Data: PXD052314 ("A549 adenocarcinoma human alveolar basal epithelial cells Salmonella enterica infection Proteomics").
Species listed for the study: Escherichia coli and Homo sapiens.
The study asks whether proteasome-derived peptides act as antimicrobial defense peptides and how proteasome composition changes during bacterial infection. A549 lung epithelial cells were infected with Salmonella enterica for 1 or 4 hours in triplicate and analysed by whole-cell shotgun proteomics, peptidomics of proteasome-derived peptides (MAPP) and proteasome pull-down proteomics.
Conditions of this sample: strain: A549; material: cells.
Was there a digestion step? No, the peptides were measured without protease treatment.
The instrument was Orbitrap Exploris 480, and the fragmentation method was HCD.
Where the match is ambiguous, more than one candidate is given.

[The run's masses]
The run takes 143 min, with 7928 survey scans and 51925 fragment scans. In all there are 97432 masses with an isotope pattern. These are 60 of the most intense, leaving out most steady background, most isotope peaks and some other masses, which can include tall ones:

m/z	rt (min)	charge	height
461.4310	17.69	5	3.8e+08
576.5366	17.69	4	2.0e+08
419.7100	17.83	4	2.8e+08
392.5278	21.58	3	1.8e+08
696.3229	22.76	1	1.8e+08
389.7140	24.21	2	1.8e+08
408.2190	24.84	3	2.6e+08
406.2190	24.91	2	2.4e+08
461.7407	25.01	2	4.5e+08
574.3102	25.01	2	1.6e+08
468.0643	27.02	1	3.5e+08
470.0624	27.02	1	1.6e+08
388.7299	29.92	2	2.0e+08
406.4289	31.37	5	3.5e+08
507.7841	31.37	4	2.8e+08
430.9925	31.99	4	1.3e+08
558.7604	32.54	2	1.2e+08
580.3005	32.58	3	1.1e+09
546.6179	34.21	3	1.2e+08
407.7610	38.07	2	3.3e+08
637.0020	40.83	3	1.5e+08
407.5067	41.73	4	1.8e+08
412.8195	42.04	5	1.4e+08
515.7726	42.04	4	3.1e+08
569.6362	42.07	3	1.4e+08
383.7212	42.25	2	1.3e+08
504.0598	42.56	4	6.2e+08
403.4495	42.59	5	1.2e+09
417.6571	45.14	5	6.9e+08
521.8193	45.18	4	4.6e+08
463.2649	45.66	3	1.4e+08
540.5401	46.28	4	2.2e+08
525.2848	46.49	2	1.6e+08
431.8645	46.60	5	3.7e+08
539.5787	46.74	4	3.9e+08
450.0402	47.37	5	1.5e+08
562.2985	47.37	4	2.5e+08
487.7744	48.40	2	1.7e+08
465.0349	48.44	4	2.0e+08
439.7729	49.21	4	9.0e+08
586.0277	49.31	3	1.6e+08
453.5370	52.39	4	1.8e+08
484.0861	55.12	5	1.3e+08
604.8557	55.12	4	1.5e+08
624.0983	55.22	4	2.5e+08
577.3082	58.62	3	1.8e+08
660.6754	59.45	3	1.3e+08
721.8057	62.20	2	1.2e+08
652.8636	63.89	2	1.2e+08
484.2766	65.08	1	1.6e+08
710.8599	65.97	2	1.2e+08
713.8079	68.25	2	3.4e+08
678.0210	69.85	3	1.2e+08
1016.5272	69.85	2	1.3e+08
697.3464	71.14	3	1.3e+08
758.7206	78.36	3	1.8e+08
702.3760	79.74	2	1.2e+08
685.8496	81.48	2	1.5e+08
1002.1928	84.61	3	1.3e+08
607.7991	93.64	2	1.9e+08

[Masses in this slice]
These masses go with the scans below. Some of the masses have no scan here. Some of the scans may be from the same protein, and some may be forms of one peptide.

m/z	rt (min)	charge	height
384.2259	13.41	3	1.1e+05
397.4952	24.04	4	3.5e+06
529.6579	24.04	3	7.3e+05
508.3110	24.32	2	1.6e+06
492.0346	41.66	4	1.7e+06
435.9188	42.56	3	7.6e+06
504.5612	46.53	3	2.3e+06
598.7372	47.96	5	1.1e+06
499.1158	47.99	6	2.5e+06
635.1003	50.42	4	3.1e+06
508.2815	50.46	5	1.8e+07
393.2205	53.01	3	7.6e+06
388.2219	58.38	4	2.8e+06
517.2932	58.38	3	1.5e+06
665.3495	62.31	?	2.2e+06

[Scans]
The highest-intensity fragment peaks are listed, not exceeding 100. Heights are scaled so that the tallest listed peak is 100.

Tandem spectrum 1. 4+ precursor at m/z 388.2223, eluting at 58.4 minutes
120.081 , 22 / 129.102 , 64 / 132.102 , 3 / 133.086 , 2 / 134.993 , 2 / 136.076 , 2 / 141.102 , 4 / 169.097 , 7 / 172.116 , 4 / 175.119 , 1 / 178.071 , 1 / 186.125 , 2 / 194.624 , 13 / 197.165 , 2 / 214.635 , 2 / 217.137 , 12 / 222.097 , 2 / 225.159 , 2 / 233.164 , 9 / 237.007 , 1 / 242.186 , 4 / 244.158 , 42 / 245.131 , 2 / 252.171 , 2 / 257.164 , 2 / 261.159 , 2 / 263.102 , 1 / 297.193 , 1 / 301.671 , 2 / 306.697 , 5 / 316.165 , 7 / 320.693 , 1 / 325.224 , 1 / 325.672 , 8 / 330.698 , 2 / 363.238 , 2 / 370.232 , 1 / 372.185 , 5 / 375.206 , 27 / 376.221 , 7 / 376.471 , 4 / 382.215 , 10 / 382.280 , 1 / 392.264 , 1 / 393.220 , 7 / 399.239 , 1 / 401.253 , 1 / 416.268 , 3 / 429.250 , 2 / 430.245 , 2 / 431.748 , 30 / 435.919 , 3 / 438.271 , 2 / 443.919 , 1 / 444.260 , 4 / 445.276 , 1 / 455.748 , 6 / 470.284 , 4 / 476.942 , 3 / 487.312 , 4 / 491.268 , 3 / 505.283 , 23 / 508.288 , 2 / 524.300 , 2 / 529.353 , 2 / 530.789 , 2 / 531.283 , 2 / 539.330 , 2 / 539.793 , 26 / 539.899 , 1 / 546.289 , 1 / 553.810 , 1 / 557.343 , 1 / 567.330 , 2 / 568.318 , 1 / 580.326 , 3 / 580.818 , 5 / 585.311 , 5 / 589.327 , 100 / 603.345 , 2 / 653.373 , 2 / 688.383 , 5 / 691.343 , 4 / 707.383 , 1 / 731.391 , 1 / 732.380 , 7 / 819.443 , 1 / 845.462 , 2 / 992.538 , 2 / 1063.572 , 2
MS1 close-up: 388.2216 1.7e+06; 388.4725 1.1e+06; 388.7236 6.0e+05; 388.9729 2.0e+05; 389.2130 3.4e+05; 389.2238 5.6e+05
Proposed sequence: MLKPAFIFDGRRV
Certainty: 0.99
Alternatives: n/a
Interpreted peaks:
mz,ion
120.081,Imm-F
141.102,int. PA-CO
169.097,int. PA
217.137,a2
233.164,int. FI-CO
242.186,int. LK
244.158,y4 2+
245.131,b2
257.164,y2-NH3
261.159,int. FI
263.102,int. FD
297.193,int. KPA
301.671,y5 2+
316.165,int. PAF
370.232,int. GRR
375.206,y6 2+
393.220,y10 3+
429.250,int. PAFI
431.748,y7 2+
435.919,y11 3+
444.260,int. KPAF
470.284,b4
487.312,y4
505.283,y8 2+
580.326,y10-H2O 2+
580.818,y10-NH3 2+
585.311,y5-NH3
589.327,y10 2+
653.373,y11 2+
688.383,b6
691.343,int. PAFIFD
731.391,y6-H2O
732.380,y6-NH3
845.462,y7-NH3
992.538,y8-NH3
1063.572,b9

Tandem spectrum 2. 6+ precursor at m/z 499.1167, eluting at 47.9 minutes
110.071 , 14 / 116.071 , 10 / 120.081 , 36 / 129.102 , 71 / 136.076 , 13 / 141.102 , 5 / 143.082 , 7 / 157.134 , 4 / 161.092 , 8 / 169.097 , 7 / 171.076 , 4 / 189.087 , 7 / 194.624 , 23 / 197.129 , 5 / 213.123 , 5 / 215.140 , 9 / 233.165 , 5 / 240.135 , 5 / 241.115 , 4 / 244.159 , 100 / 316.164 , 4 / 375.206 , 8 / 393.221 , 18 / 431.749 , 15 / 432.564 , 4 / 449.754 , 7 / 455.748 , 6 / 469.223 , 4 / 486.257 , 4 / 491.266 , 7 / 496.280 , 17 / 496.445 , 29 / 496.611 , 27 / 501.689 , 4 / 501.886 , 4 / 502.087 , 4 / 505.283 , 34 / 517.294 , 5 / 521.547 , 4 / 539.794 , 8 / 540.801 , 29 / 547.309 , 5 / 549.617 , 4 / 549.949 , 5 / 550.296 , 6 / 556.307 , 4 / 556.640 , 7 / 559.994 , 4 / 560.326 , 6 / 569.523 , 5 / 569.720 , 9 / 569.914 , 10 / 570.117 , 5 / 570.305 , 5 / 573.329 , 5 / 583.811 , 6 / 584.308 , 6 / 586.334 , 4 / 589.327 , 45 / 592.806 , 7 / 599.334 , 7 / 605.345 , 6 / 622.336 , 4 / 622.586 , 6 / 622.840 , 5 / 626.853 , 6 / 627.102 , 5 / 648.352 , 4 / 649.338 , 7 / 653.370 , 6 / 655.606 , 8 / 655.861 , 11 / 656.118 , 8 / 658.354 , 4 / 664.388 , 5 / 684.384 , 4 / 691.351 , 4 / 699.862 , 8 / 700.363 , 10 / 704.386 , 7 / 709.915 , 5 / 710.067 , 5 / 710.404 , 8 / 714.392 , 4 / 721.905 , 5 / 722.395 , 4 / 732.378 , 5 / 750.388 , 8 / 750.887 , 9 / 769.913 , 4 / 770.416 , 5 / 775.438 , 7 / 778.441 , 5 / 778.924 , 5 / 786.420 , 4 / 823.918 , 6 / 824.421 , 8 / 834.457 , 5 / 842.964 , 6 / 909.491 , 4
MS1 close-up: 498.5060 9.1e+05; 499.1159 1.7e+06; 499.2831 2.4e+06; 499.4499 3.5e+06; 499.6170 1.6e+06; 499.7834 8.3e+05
Relative to scan 1, this peptide measures about 1439.80 Da heavier. The peaks in common include scan 1's y4 2+, y6 2+, y7 2+, y8 2+, y10 2+, y10 3+ and y11 2+.
Proposed sequence: KELDYERIHKKMLKPAFIFDGRRV
Certainty: 0.99
Alternatives: n/a
Interpreted peaks:
mz,ion
110.071,Imm-H
120.081,Imm-F
136.076,Imm-Y
141.102,int. PA-CO
169.097,int. PA
240.135,b2-H2O
241.115,b2-NH3
244.159,y4 2+
316.164,int. PAF
375.206,y6 2+
393.221,y10 3+
431.749,y7 2+
486.257,b4
496.280,precursor-NH3 6+
496.445,precursor-NH3 6+ 13C
496.611,precursor-NH3 6+ 13C2
505.283,y8 2+
517.294,y13 3+
540.801,y9 2+
559.994,y14 3+
560.326,y14 3+ 13C
589.327,y10 2+
592.806,b9 2+
653.370,y11 2+
709.915,y12 2+
710.067,b17 3+
710.404,b17 3+ 13C
732.378,y6-NH3
775.438,y13 2+
786.420,b12 2+
834.457,b13-NH3 2+
842.964,b13 2+

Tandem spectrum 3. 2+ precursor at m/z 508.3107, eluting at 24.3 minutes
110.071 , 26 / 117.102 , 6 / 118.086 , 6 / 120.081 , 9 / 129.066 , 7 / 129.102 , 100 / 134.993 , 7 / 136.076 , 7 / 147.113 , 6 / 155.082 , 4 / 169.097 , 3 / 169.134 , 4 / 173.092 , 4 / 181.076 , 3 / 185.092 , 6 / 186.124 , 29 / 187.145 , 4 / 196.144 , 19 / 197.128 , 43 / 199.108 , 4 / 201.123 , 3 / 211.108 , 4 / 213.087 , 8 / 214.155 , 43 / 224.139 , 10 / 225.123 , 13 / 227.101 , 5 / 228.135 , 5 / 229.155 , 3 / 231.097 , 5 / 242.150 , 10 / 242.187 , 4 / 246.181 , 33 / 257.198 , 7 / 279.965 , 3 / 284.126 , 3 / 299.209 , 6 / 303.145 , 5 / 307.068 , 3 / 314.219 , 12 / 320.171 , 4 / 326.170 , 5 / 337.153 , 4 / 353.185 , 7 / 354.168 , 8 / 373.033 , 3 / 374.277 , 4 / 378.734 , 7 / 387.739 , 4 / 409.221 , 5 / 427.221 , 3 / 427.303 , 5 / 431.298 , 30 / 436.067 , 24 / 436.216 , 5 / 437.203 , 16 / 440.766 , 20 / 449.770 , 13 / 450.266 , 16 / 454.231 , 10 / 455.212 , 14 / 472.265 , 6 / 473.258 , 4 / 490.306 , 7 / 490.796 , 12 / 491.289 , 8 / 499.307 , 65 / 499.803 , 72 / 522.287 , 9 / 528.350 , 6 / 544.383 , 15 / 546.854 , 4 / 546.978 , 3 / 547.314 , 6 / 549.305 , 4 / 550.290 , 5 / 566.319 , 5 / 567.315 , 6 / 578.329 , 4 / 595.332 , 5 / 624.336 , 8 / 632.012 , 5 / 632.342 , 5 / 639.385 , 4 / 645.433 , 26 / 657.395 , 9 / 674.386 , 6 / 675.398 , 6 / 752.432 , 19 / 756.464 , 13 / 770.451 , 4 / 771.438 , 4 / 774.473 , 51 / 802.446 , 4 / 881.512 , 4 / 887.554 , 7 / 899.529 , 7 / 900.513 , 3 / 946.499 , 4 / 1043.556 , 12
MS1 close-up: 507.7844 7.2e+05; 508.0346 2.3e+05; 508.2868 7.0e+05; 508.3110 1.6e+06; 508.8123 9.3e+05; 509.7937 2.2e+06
Proposed sequence: QIETIGKKV
Certainty: 0.99
Alternatives: n/a
Interpreted peaks:
mz,ion
118.086,y1
186.124,int. GK
213.087,int. ET-H2O
214.155,a2
224.139,b2-H2O
225.123,b2-NH3
229.155,y2-NH3
231.097,int. ET
242.150,b2
246.181,y2
257.198,int. KK
299.209,int. IGK
314.219,int. GKK
353.185,b3-H2O
354.168,b3-NH3
374.277,y3
378.734,y7-H2O 2+
387.739,y7 2+
427.303,int. IGKK
431.298,y4
440.766,b8-H2O 2+
449.770,b8 2+
454.231,b4-H2O
455.212,b4-NH3
499.307,precursor-H2O 2+
499.803,precursor-NH3 2+
544.383,y5
567.315,b5-H2O
624.336,b6-H2O
645.433,y6
752.432,b7-H2O
756.464,y7-H2O
774.473,y7
881.512,b8-NH3
887.554,y8

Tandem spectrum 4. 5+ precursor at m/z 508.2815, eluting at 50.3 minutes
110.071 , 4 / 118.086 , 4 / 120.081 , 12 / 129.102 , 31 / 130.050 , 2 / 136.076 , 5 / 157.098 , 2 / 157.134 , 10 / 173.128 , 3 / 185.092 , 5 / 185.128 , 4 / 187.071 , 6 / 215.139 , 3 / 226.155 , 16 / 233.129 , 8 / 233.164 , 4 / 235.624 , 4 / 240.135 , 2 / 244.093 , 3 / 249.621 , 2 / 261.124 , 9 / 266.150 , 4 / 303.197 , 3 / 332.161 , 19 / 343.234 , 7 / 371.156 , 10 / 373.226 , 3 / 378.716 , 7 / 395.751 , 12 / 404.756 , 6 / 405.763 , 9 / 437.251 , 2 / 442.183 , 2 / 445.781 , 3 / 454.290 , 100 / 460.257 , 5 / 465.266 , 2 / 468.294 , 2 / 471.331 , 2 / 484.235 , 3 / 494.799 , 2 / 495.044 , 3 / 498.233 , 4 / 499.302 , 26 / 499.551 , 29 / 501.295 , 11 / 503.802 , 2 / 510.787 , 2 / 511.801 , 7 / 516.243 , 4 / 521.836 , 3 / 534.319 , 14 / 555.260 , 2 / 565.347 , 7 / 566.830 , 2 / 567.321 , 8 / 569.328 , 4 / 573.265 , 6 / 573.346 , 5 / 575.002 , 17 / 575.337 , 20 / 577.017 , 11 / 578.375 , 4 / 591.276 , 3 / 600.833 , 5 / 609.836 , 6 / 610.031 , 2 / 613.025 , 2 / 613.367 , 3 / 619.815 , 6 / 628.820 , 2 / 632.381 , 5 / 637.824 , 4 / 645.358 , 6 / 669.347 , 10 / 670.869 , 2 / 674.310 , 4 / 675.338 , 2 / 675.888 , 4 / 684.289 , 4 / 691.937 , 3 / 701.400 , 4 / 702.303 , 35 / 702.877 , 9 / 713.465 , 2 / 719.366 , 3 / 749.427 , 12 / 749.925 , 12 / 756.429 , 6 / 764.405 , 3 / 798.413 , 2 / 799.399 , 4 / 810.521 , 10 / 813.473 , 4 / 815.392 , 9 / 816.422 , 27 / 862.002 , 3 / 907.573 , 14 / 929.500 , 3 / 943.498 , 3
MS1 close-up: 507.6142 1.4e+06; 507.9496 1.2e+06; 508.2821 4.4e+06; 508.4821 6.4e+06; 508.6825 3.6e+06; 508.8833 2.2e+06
Proposed sequence: PYAPSGEIPKFSLQDPPNKKPKV
Certainty: 0.99
Alternatives: n/a
Interpreted peaks:
mz,ion
118.086,y1
120.081,Imm-F
136.076,Imm-Y
157.098,int. PS-CO
185.092,int. PS
187.071,int. GE
226.155,int. PK
233.129,a2
244.093,int. QD
261.124,b2
303.197,y8 3+
332.161,b3
343.234,y3
371.156,int. PSGE
373.226,int. PKF
405.763,y7 2+
437.251,int. PPNK
445.781,y8-NH3 2+
454.290,y8 2+
460.257,int. PKFS
468.294,int. PNKK
471.331,y4
498.233,b5-H2O
511.801,y9 2+
516.243,b5
555.260,b6-H2O
565.347,int. PPNKK
566.830,y10-H2O 2+
567.321,y10-NH3 2+
573.265,b6
575.002,y15 3+
575.337,y15 3+ 13C
628.820,b12-H2O 2+
632.381,y11 2+
637.824,b12 2+
674.310,a7
675.888,y12 2+
684.289,b7-H2O
701.400,int. PKFSLQ
702.303,b7
713.465,y6
749.427,y13 2+
749.925,y13 2+ 13C
810.521,y7
813.473,y14 2+
815.392,b8
862.002,y15 2+
907.573,y8

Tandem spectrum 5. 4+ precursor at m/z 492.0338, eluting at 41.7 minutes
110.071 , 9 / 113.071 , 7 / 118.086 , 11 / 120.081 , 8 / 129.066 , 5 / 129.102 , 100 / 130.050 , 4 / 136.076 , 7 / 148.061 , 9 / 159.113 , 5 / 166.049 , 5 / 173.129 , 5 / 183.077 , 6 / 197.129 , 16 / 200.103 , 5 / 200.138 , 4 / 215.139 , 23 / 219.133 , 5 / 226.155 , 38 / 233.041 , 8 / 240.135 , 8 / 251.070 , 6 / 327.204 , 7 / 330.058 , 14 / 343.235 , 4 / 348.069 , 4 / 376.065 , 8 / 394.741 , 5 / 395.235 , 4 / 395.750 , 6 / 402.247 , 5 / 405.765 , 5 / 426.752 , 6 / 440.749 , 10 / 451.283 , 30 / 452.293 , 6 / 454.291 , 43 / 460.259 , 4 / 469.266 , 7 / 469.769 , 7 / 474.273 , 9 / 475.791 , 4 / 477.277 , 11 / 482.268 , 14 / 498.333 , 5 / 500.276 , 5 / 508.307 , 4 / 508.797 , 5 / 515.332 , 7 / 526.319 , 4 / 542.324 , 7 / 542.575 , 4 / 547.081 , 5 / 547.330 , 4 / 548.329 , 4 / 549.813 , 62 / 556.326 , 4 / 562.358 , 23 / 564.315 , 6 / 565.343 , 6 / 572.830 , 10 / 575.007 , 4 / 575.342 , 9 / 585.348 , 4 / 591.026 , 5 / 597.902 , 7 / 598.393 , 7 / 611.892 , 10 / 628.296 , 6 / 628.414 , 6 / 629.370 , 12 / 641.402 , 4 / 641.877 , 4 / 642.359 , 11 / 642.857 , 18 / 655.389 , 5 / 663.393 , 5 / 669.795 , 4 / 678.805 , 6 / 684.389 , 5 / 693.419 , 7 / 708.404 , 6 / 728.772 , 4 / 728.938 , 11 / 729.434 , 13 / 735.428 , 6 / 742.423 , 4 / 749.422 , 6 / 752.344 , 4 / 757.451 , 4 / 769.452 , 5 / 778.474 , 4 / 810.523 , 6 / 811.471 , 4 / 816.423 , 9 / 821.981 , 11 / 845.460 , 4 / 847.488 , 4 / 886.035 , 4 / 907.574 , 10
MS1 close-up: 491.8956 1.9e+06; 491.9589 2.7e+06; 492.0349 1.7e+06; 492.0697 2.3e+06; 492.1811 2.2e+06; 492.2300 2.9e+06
Compared with scan 4, the neutral mass is about 572.27 Da lighter. Shared peaks include scan 4's y1, y3, y7, y7 2+, y8, y8 2+, y13 2+ and y15 3+.
Proposed sequence: EIPKFSLQDPPNKKPKV
Certainty: 0.80
Alternatives: EIPKFSLQDPPNKKKPV (confidence 0.10)
These differ by one swap of neighbours.
Interpreted peaks (first sequence):
mz,ion
118.086,y1
120.081,Imm-F
215.139,a2
343.235,y3
405.765,y7 2+
454.291,y8 2+
575.007,y15 3+
749.422,y13 2+
810.523,y7
907.574,y8

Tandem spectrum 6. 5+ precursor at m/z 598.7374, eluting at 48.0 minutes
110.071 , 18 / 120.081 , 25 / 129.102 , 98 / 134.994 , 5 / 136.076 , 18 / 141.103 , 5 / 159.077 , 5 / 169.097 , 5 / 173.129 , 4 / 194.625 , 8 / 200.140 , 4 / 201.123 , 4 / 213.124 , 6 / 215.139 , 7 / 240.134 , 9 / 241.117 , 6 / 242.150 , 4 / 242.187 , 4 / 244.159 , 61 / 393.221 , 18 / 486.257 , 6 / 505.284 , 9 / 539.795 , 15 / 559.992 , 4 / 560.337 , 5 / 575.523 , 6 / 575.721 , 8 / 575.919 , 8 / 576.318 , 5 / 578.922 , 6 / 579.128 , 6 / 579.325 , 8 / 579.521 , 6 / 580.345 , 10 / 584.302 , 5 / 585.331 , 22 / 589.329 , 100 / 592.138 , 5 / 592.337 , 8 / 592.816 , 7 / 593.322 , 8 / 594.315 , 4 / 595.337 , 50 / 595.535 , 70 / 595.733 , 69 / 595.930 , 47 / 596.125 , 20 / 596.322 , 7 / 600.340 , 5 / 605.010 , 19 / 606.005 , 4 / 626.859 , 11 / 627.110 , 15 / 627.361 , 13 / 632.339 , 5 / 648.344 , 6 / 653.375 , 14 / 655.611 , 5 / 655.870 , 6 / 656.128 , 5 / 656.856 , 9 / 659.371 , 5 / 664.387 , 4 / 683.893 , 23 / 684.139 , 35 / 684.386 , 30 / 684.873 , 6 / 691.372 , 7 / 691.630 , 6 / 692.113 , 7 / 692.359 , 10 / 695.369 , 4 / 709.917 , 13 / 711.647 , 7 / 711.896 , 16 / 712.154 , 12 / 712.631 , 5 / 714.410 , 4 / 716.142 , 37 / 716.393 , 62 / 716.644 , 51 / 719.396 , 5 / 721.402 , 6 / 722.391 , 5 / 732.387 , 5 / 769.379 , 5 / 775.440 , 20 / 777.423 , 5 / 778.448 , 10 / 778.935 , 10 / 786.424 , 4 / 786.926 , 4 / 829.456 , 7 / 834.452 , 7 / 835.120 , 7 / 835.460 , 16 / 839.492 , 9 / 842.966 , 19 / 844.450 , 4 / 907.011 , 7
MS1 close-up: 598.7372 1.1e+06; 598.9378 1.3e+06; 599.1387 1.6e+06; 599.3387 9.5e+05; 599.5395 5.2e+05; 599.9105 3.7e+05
Same neutral mass as scan 2, at another charge and at about the same time. Shared peaks include scan 2's y4 2+, y8 2+, y10 2+, y10 3+, y11 2+, y12 2+, y13 2+ and y14 3+.
Proposed sequence: KELDYERIHKKMLKPAFIFDGRRV
Certainty: 0.90
Alternatives: n/a
Interpreted peaks:
mz,ion
110.071,Imm-H
120.081,Imm-F
136.076,Imm-Y
240.134,b2-H2O
241.117,b2-NH3
244.159,y4 2+
393.221,y10 3+
486.257,b4
505.284,y8 2+
559.992,y14 3+
576.318,int. PAFIF
589.329,y10 2+
595.337,precursor-NH3 5+
595.535,precursor-NH3 5+ 13C
595.733,precursor-NH3 5+ 13C2
595.930,precursor-NH3 5+ 13C3
605.010,b14 3+
648.344,b10-NH3 2+
653.375,y11 2+
656.856,b10 2+
709.917,y12 2+
711.896,b11-H2O 2+
732.387,y6-NH3
775.440,y13 2+
777.423,b12-H2O 2+
786.424,b12 2+
786.926,b12 2+ 13C
834.452,b13-NH3 2+
835.120,b20 3+
835.460,b20 3+ 13C
839.492,y14 2+
842.966,b13 2+
907.011,b14 2+

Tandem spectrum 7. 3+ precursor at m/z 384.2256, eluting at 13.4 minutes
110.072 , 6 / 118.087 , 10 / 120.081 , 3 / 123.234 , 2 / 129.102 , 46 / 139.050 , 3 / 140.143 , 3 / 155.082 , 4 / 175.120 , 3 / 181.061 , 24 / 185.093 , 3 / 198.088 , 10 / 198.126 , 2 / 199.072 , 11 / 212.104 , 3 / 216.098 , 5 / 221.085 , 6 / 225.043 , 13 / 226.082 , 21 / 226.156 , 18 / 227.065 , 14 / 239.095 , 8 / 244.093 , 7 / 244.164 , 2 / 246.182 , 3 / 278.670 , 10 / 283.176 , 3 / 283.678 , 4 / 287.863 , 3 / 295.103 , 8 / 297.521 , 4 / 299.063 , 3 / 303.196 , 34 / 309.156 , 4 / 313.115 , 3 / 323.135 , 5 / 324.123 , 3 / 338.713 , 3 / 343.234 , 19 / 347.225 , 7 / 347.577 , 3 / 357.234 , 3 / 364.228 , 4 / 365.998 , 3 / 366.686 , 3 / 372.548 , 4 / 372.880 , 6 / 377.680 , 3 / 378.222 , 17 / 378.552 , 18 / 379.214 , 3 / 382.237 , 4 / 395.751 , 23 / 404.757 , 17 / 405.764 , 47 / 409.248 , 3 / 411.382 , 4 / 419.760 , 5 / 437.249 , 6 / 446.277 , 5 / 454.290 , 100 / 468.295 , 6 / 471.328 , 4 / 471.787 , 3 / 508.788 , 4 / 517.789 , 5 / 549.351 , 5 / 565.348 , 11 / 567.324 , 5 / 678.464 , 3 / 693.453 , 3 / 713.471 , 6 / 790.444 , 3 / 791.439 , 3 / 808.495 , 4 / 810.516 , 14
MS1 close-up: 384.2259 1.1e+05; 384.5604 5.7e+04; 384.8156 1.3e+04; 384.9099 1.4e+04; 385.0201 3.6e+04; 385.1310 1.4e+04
Compared with scan 4, this peptide measures about 1386.72 Da lighter. The peaks in common include that scan's y1, y3, y4, y6, y7, y7 2+, y8 2+ and y8 3+.
Proposed sequence: QDPPNKKPKV
Certainty: 0.99
Alternatives: n/a
Interpreted peaks:
mz,ion
118.087,y1
212.104,int. PN
216.098,a2
226.082,b2-H2O
226.156,int. KP
227.065,b2-NH3
244.093,b2
246.182,y2
303.196,y8 3+
309.156,int. PPN
323.135,b3-H2O
324.123,b3-NH3
343.234,y3
357.234,y6 2+
378.222,precursor-H2O 3+
378.552,precursor-NH3 3+
405.764,y7 2+
437.249,int. PPNK
454.290,y8 2+
468.295,int. PNKK
471.328,y4
565.348,int. PPNKK
713.471,y6
810.516,y7

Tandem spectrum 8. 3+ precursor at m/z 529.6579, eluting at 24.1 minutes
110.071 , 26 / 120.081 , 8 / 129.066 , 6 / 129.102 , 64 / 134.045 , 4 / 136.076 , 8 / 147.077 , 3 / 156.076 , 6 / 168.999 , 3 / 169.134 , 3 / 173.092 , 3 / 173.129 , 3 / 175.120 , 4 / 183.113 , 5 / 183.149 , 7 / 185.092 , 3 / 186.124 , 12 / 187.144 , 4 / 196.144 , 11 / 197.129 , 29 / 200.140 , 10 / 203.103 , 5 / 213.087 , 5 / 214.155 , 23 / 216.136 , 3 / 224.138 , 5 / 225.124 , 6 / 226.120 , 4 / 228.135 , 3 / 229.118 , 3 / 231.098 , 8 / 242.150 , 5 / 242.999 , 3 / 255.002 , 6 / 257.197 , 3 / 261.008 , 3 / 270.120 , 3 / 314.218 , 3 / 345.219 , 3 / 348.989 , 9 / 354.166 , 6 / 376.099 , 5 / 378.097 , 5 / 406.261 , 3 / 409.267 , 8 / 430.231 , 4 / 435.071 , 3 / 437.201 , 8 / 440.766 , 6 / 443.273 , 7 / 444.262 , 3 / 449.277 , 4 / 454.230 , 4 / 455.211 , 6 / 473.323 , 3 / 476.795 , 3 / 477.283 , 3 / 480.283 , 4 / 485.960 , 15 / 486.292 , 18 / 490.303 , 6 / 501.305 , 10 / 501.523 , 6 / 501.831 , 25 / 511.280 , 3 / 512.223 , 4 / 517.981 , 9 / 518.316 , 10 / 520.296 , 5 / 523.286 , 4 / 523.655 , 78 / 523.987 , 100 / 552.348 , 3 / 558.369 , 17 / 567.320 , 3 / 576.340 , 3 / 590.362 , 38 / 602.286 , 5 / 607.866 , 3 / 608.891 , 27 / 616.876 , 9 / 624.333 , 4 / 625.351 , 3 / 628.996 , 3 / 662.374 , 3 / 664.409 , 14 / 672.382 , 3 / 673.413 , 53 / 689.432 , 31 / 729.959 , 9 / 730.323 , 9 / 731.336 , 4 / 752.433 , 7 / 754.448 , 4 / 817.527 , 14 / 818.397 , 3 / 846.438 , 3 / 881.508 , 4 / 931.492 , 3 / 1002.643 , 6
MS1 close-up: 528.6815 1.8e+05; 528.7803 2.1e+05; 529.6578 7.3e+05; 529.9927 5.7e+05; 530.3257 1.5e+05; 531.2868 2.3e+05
Against scan 3, the neutral mass is about 571.35 Da heavier. Recurring here: that scan's b2. Moved by the same mass, divided by the ion's charge: scan 3's y1 to 689.432 (y6 here), y2 to 817.527 (y7 here), y4 to 1002.643 (y9 here), y7 2+ to 673.413 (y12 2+ here).
Proposed sequence: QIETIGKKVSSKRI
Certainty: 0.99
Alternatives: n/a
Interpreted peaks:
mz,ion
186.124,int. GK
200.140,y3-NH3 2+
203.103,int. ET-CO
213.087,int. ET-H2O
214.155,a2
216.136,int. SK
224.138,b2-H2O
225.124,b2-NH3
231.098,int. ET
242.150,b2
257.197,int. KK
314.218,int. GKK
345.219,y6 2+
354.166,b3-NH3
406.261,y11 3+
409.267,y7 2+
440.766,b8-H2O 2+
449.277,y12 3+
454.230,b4-H2O
455.211,b4-NH3
490.303,b9-H2O 2+
523.655,precursor-H2O 3+
523.987,precursor-NH3 3+
558.369,y10 2+
567.320,b5-H2O
590.362,y5
608.891,y11 2+
624.333,b6-H2O
664.409,y12-H2O 2+
673.413,y12 2+
689.432,y6
729.959,y13 2+
752.433,b7-H2O
817.527,y7
881.508,b8-NH3
1002.643,y9

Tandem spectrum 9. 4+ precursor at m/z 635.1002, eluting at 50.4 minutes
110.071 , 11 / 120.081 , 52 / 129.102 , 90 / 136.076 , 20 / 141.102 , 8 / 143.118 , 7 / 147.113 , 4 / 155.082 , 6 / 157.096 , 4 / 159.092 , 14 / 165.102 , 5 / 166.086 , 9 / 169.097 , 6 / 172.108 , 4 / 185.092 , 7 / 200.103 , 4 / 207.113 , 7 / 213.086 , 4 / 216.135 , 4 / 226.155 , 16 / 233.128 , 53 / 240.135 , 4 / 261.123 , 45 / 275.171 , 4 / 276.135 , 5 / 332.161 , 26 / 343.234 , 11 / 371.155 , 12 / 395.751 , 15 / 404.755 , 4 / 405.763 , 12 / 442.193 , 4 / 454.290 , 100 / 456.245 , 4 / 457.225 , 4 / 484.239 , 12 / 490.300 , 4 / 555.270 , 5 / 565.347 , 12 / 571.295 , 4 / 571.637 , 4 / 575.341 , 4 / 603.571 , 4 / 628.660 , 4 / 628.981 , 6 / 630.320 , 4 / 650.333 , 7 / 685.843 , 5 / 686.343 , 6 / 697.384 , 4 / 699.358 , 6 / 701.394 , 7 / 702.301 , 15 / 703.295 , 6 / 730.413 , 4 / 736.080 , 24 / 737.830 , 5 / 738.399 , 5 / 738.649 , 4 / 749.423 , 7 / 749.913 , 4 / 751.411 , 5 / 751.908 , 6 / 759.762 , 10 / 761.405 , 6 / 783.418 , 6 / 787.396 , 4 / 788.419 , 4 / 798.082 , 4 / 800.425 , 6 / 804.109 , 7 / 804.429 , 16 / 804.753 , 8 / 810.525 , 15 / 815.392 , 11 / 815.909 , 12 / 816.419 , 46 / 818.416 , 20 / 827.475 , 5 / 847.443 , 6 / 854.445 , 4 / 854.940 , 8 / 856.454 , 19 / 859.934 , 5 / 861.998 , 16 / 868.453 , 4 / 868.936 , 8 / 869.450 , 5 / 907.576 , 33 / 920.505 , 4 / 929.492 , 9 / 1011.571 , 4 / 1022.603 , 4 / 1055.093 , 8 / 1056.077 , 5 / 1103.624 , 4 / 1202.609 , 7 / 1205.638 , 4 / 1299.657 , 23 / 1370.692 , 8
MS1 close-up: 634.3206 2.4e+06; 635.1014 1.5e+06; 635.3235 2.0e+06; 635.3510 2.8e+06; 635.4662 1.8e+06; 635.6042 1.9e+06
The same neutral mass as scan 4, at another charge and at about the same time. The peaks in common include that scan's b8, y3, y7, y7 2+, y8, y8 2+, y13 2+ and y15 2+.
Proposed sequence: PYAPSGEIPKFSLQDPPNKKPKV
Certainty: 0.99
Alternatives: n/a
Interpreted peaks:
mz,ion
120.081,Imm-F
136.076,Imm-Y
141.102,int. AP-CO
157.096,int. PS-CO
169.097,int. AP
185.092,int. PS
213.086,int. DP
226.155,int. PK
233.128,a2
261.123,b2
332.161,b3
343.234,y3
371.155,int. PSGE
405.763,y7 2+
454.290,y8 2+
484.239,int. PSGEI
565.347,int. PPNKK
701.394,int. PKFSLQ
702.301,b7
736.080,y20 3+
749.423,y13 2+
759.762,y21 3+
787.396,a8
810.525,y7
815.392,b8
815.909,b15 2+
861.998,y15 2+
907.576,y8
1011.571,y18 2+
1022.603,y9
1055.093,y19 2+
1103.624,y20 2+
1370.692,b13-NH3

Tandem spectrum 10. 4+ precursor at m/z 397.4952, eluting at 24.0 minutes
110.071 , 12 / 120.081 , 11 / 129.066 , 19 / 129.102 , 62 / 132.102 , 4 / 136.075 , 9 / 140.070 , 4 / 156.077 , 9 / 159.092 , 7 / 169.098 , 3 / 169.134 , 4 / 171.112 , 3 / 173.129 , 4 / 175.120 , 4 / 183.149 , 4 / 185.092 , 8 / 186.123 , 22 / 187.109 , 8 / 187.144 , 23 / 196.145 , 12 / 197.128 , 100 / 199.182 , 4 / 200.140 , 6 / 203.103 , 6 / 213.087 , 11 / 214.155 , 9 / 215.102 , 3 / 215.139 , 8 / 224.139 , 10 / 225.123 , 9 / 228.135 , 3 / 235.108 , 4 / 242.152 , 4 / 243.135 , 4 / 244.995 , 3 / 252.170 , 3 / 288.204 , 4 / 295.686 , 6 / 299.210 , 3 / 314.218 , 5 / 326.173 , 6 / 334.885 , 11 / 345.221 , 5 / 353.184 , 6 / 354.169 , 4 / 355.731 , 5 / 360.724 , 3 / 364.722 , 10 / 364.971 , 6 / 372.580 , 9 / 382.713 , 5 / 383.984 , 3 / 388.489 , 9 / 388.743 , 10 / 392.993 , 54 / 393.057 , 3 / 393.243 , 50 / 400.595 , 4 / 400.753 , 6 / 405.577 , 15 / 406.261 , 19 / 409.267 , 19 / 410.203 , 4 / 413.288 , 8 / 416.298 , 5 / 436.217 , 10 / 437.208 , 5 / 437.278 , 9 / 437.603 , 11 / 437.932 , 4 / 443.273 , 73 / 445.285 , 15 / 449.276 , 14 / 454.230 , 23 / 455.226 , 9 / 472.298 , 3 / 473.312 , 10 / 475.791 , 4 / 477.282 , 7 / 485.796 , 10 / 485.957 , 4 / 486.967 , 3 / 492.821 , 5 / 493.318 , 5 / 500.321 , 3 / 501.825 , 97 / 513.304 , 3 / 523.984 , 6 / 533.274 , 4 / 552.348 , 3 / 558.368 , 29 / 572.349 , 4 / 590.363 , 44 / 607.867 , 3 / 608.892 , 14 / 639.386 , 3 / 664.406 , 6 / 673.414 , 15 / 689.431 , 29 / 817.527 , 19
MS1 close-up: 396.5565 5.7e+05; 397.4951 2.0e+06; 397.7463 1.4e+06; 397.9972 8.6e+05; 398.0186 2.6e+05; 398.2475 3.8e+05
Same neutral mass as scan 8, at another charge and at about the same time. Recurring here: that scan's y6 2+, y7, y7 2+, y10 2+, y11 2+, y11 3+, y12 2+ and y12 3+.
Proposed sequence: QIETIGKKVSSKRI
Certainty: 0.99
Alternatives: n/a
Interpreted peaks:
mz,ion
132.102,y1
169.098,int. VS-H2O
171.112,int. IG
186.123,int. GK
187.109,int. VS
187.144,int. TI-CO
197.128,int. TI-H2O
200.140,y3-NH3 2+
214.155,a2
215.139,int. TI
224.139,b2-H2O
225.123,b2-NH3
242.152,b2
243.135,int. IE
252.170,y4 2+
288.204,y2
295.686,y5 2+
299.210,int. IGK
314.218,int. GKK
334.885,y9 3+
345.221,y6 2+
353.184,b3-H2O
354.169,b3-NH3
372.580,y10 3+
392.993,precursor-H2O 4+
393.243,precursor-NH3 4+
400.753,y7-NH3 2+
406.261,y11 3+
409.267,y7 2+
413.288,int. GKKV
416.298,y3
449.276,y12 3+
454.230,b4-H2O
473.312,y8 2+
485.957,b13 3+
486.967,y13 3+
492.821,y9-H2O 2+
493.318,y9-NH3 2+
501.825,y9 2+
558.368,y10 2+
572.349,y5-H2O
590.363,y5
608.892,y11 2+
664.406,y12-H2O 2+
673.414,y12 2+
689.431,y6
817.527,y7

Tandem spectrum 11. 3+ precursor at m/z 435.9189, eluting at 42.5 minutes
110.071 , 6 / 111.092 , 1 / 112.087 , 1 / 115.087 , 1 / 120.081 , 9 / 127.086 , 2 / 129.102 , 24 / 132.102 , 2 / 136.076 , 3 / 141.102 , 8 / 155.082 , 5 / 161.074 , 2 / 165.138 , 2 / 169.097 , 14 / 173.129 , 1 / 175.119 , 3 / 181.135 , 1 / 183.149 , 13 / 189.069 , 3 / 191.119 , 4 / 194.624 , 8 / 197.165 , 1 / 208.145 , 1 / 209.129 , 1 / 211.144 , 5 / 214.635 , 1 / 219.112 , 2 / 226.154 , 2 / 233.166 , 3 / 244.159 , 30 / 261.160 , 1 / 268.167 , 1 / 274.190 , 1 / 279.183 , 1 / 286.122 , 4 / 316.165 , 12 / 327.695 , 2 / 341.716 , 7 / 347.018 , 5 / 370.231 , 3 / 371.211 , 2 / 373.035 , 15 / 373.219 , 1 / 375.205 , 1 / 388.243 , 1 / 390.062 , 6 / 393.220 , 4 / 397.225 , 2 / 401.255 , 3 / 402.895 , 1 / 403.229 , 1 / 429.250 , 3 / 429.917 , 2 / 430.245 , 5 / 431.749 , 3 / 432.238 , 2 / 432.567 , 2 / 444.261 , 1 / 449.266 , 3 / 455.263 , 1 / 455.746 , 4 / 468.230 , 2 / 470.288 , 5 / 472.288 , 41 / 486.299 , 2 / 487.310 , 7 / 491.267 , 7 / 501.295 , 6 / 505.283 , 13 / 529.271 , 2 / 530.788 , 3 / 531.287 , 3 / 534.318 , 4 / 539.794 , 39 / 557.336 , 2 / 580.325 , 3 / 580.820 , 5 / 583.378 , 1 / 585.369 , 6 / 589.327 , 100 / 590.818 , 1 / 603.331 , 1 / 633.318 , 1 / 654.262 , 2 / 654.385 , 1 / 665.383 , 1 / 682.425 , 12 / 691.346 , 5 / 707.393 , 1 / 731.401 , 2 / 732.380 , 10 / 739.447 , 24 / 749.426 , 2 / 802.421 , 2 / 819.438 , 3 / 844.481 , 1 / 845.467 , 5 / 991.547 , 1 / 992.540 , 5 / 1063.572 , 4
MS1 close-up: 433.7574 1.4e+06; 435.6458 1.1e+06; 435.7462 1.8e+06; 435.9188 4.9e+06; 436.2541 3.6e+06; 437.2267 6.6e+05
Compared with scan 1, this peptide measures about 244.13 Da lighter. Shared peaks include that scan's y4, y4 2+, y6 2+, y7 2+, y8 2+, y10 2+ and y10 3+. Moved by the same mass: scan 1's b4 to 226.154 (b2 here), b6 to 444.261 (b4 here), b9 to 819.438 (b7 here).
Proposed sequence: KPAFIFDGRRV
Certainty: 0.99
Alternatives: n/a
Interpreted peaks:
mz,ion
112.087,Imm-R-NH3
120.081,Imm-F
208.145,b2-H2O
209.129,b2-NH3
226.154,b2
244.159,y4 2+
274.190,y2
279.183,b3-H2O
316.165,int. PAF
370.231,int. GRR
375.205,y6 2+
393.220,y10 3+
429.250,int. PAFI
429.917,precursor-H2O 3+
430.245,precursor-NH3 3+
431.749,y7 2+
444.261,b4
470.288,y4-NH3
487.310,y4
505.283,y8 2+
557.336,b5
580.325,y10-H2O 2+
580.820,y10-NH3 2+
589.327,y10 2+
691.346,int. PAFIFD
731.401,y6-H2O
732.380,y6-NH3
802.421,b7-NH3
819.438,b7
844.481,y7-H2O
845.467,y7-NH3
991.547,y8-H2O
992.540,y8-NH3
1063.572,y9-NH3

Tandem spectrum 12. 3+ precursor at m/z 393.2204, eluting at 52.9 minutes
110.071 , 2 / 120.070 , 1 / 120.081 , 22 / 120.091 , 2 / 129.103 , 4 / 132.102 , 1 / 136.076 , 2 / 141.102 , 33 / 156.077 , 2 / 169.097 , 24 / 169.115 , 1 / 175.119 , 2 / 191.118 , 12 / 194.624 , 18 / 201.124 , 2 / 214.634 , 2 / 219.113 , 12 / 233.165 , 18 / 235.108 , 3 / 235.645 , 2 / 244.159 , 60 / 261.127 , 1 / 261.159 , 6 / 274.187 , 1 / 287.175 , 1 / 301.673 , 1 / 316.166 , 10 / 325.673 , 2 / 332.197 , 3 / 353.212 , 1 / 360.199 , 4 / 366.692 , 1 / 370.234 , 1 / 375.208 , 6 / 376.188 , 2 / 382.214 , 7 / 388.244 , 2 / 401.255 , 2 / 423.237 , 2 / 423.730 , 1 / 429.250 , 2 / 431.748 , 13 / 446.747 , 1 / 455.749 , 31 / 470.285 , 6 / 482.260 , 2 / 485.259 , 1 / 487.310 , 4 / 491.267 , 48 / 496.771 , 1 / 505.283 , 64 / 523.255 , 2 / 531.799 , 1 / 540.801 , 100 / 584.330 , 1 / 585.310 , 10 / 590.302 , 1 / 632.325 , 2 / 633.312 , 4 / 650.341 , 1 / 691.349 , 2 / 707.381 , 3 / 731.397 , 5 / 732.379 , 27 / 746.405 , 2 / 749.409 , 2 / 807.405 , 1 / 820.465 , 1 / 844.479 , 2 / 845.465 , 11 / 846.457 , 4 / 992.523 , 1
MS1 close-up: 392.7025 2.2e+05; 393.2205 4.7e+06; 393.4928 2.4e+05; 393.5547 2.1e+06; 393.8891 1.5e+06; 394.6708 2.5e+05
Compared with scan 11, the neutral mass is about 128.10 Da lighter. Recurring here: that scan's y2, y4, y4 2+, y6 2+, y7 2+ and y8 2+. Shifted by that mass: that scan's b4 to 316.166 (b3 here), b5 to 429.250 (b4 here), b7 to 691.349 (b6 here).
Proposed sequence: PAFIFDGRRV
Certainty: 0.99
Alternatives: n/a
Interpreted peaks:
mz,ion
120.081,Imm-F
141.102,a2
169.097,b2
191.118,int. AF-CO
219.113,int. AF
233.165,int. FI-CO
235.645,y4-NH3 2+
244.159,y4 2+
261.159,int. FI
274.187,y2
301.673,y5 2+
316.166,b3
332.197,int. AFI
366.692,y6-NH3 2+
370.234,int. GRR
375.208,y6 2+
376.188,int. IFD
401.255,a4
423.237,y7-NH3 2+
429.250,b4
431.748,y7 2+
470.285,y4-NH3
485.259,int. DGRR
487.310,y4
496.771,y8-NH3 2+
505.283,y8 2+
523.255,int. FIFD
531.799,y9-H2O 2+
540.801,y9 2+
584.330,y5-H2O
585.310,y5-NH3
691.349,b6
731.397,y6-H2O
732.379,y6-NH3
749.409,y6
844.479,y7-H2O
845.465,y7-NH3
992.523,y8-NH3

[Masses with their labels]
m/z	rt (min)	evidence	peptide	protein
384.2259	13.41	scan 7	QDPPNKKPKV	UGDH
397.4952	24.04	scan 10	QIETIGKKVSSKRI	UGDH
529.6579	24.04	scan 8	QIETIGKKVSSKRI	UGDH
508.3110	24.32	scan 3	QIETIGKKV	UGDH
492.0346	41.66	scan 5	EIPKFSLQDPPNKKPKV (uncertain)	UGDH, if the peptide is right
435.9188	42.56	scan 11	KPAFIFDGRRV	UGDH
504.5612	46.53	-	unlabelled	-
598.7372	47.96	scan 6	KELDYERIHKKMLKPAFIFDGRRV	UGDH
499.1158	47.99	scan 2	KELDYERIHKKMLKPAFIFDGRRV	UGDH
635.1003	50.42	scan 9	PYAPSGEIPKFSLQDPPNKKPKV	UGDH
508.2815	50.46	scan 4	PYAPSGEIPKFSLQDPPNKKPKV	UGDH
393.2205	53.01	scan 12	PAFIFDGRRV	UGDH
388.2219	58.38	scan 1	MLKPAFIFDGRRV	UGDH
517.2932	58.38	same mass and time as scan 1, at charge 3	MLKPAFIFDGRRV	UGDH
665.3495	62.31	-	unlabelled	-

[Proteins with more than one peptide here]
- Scans 1, 2, 3, 4, 6, 7, 8, 9, 10, 11 and 12: 8 peptides of UDP-glucose 6-dehydrogenase (UGDH, O60701). These scans cover residues 421-444 and 458-494 of its 494 residues. Scan 5 may belong here too.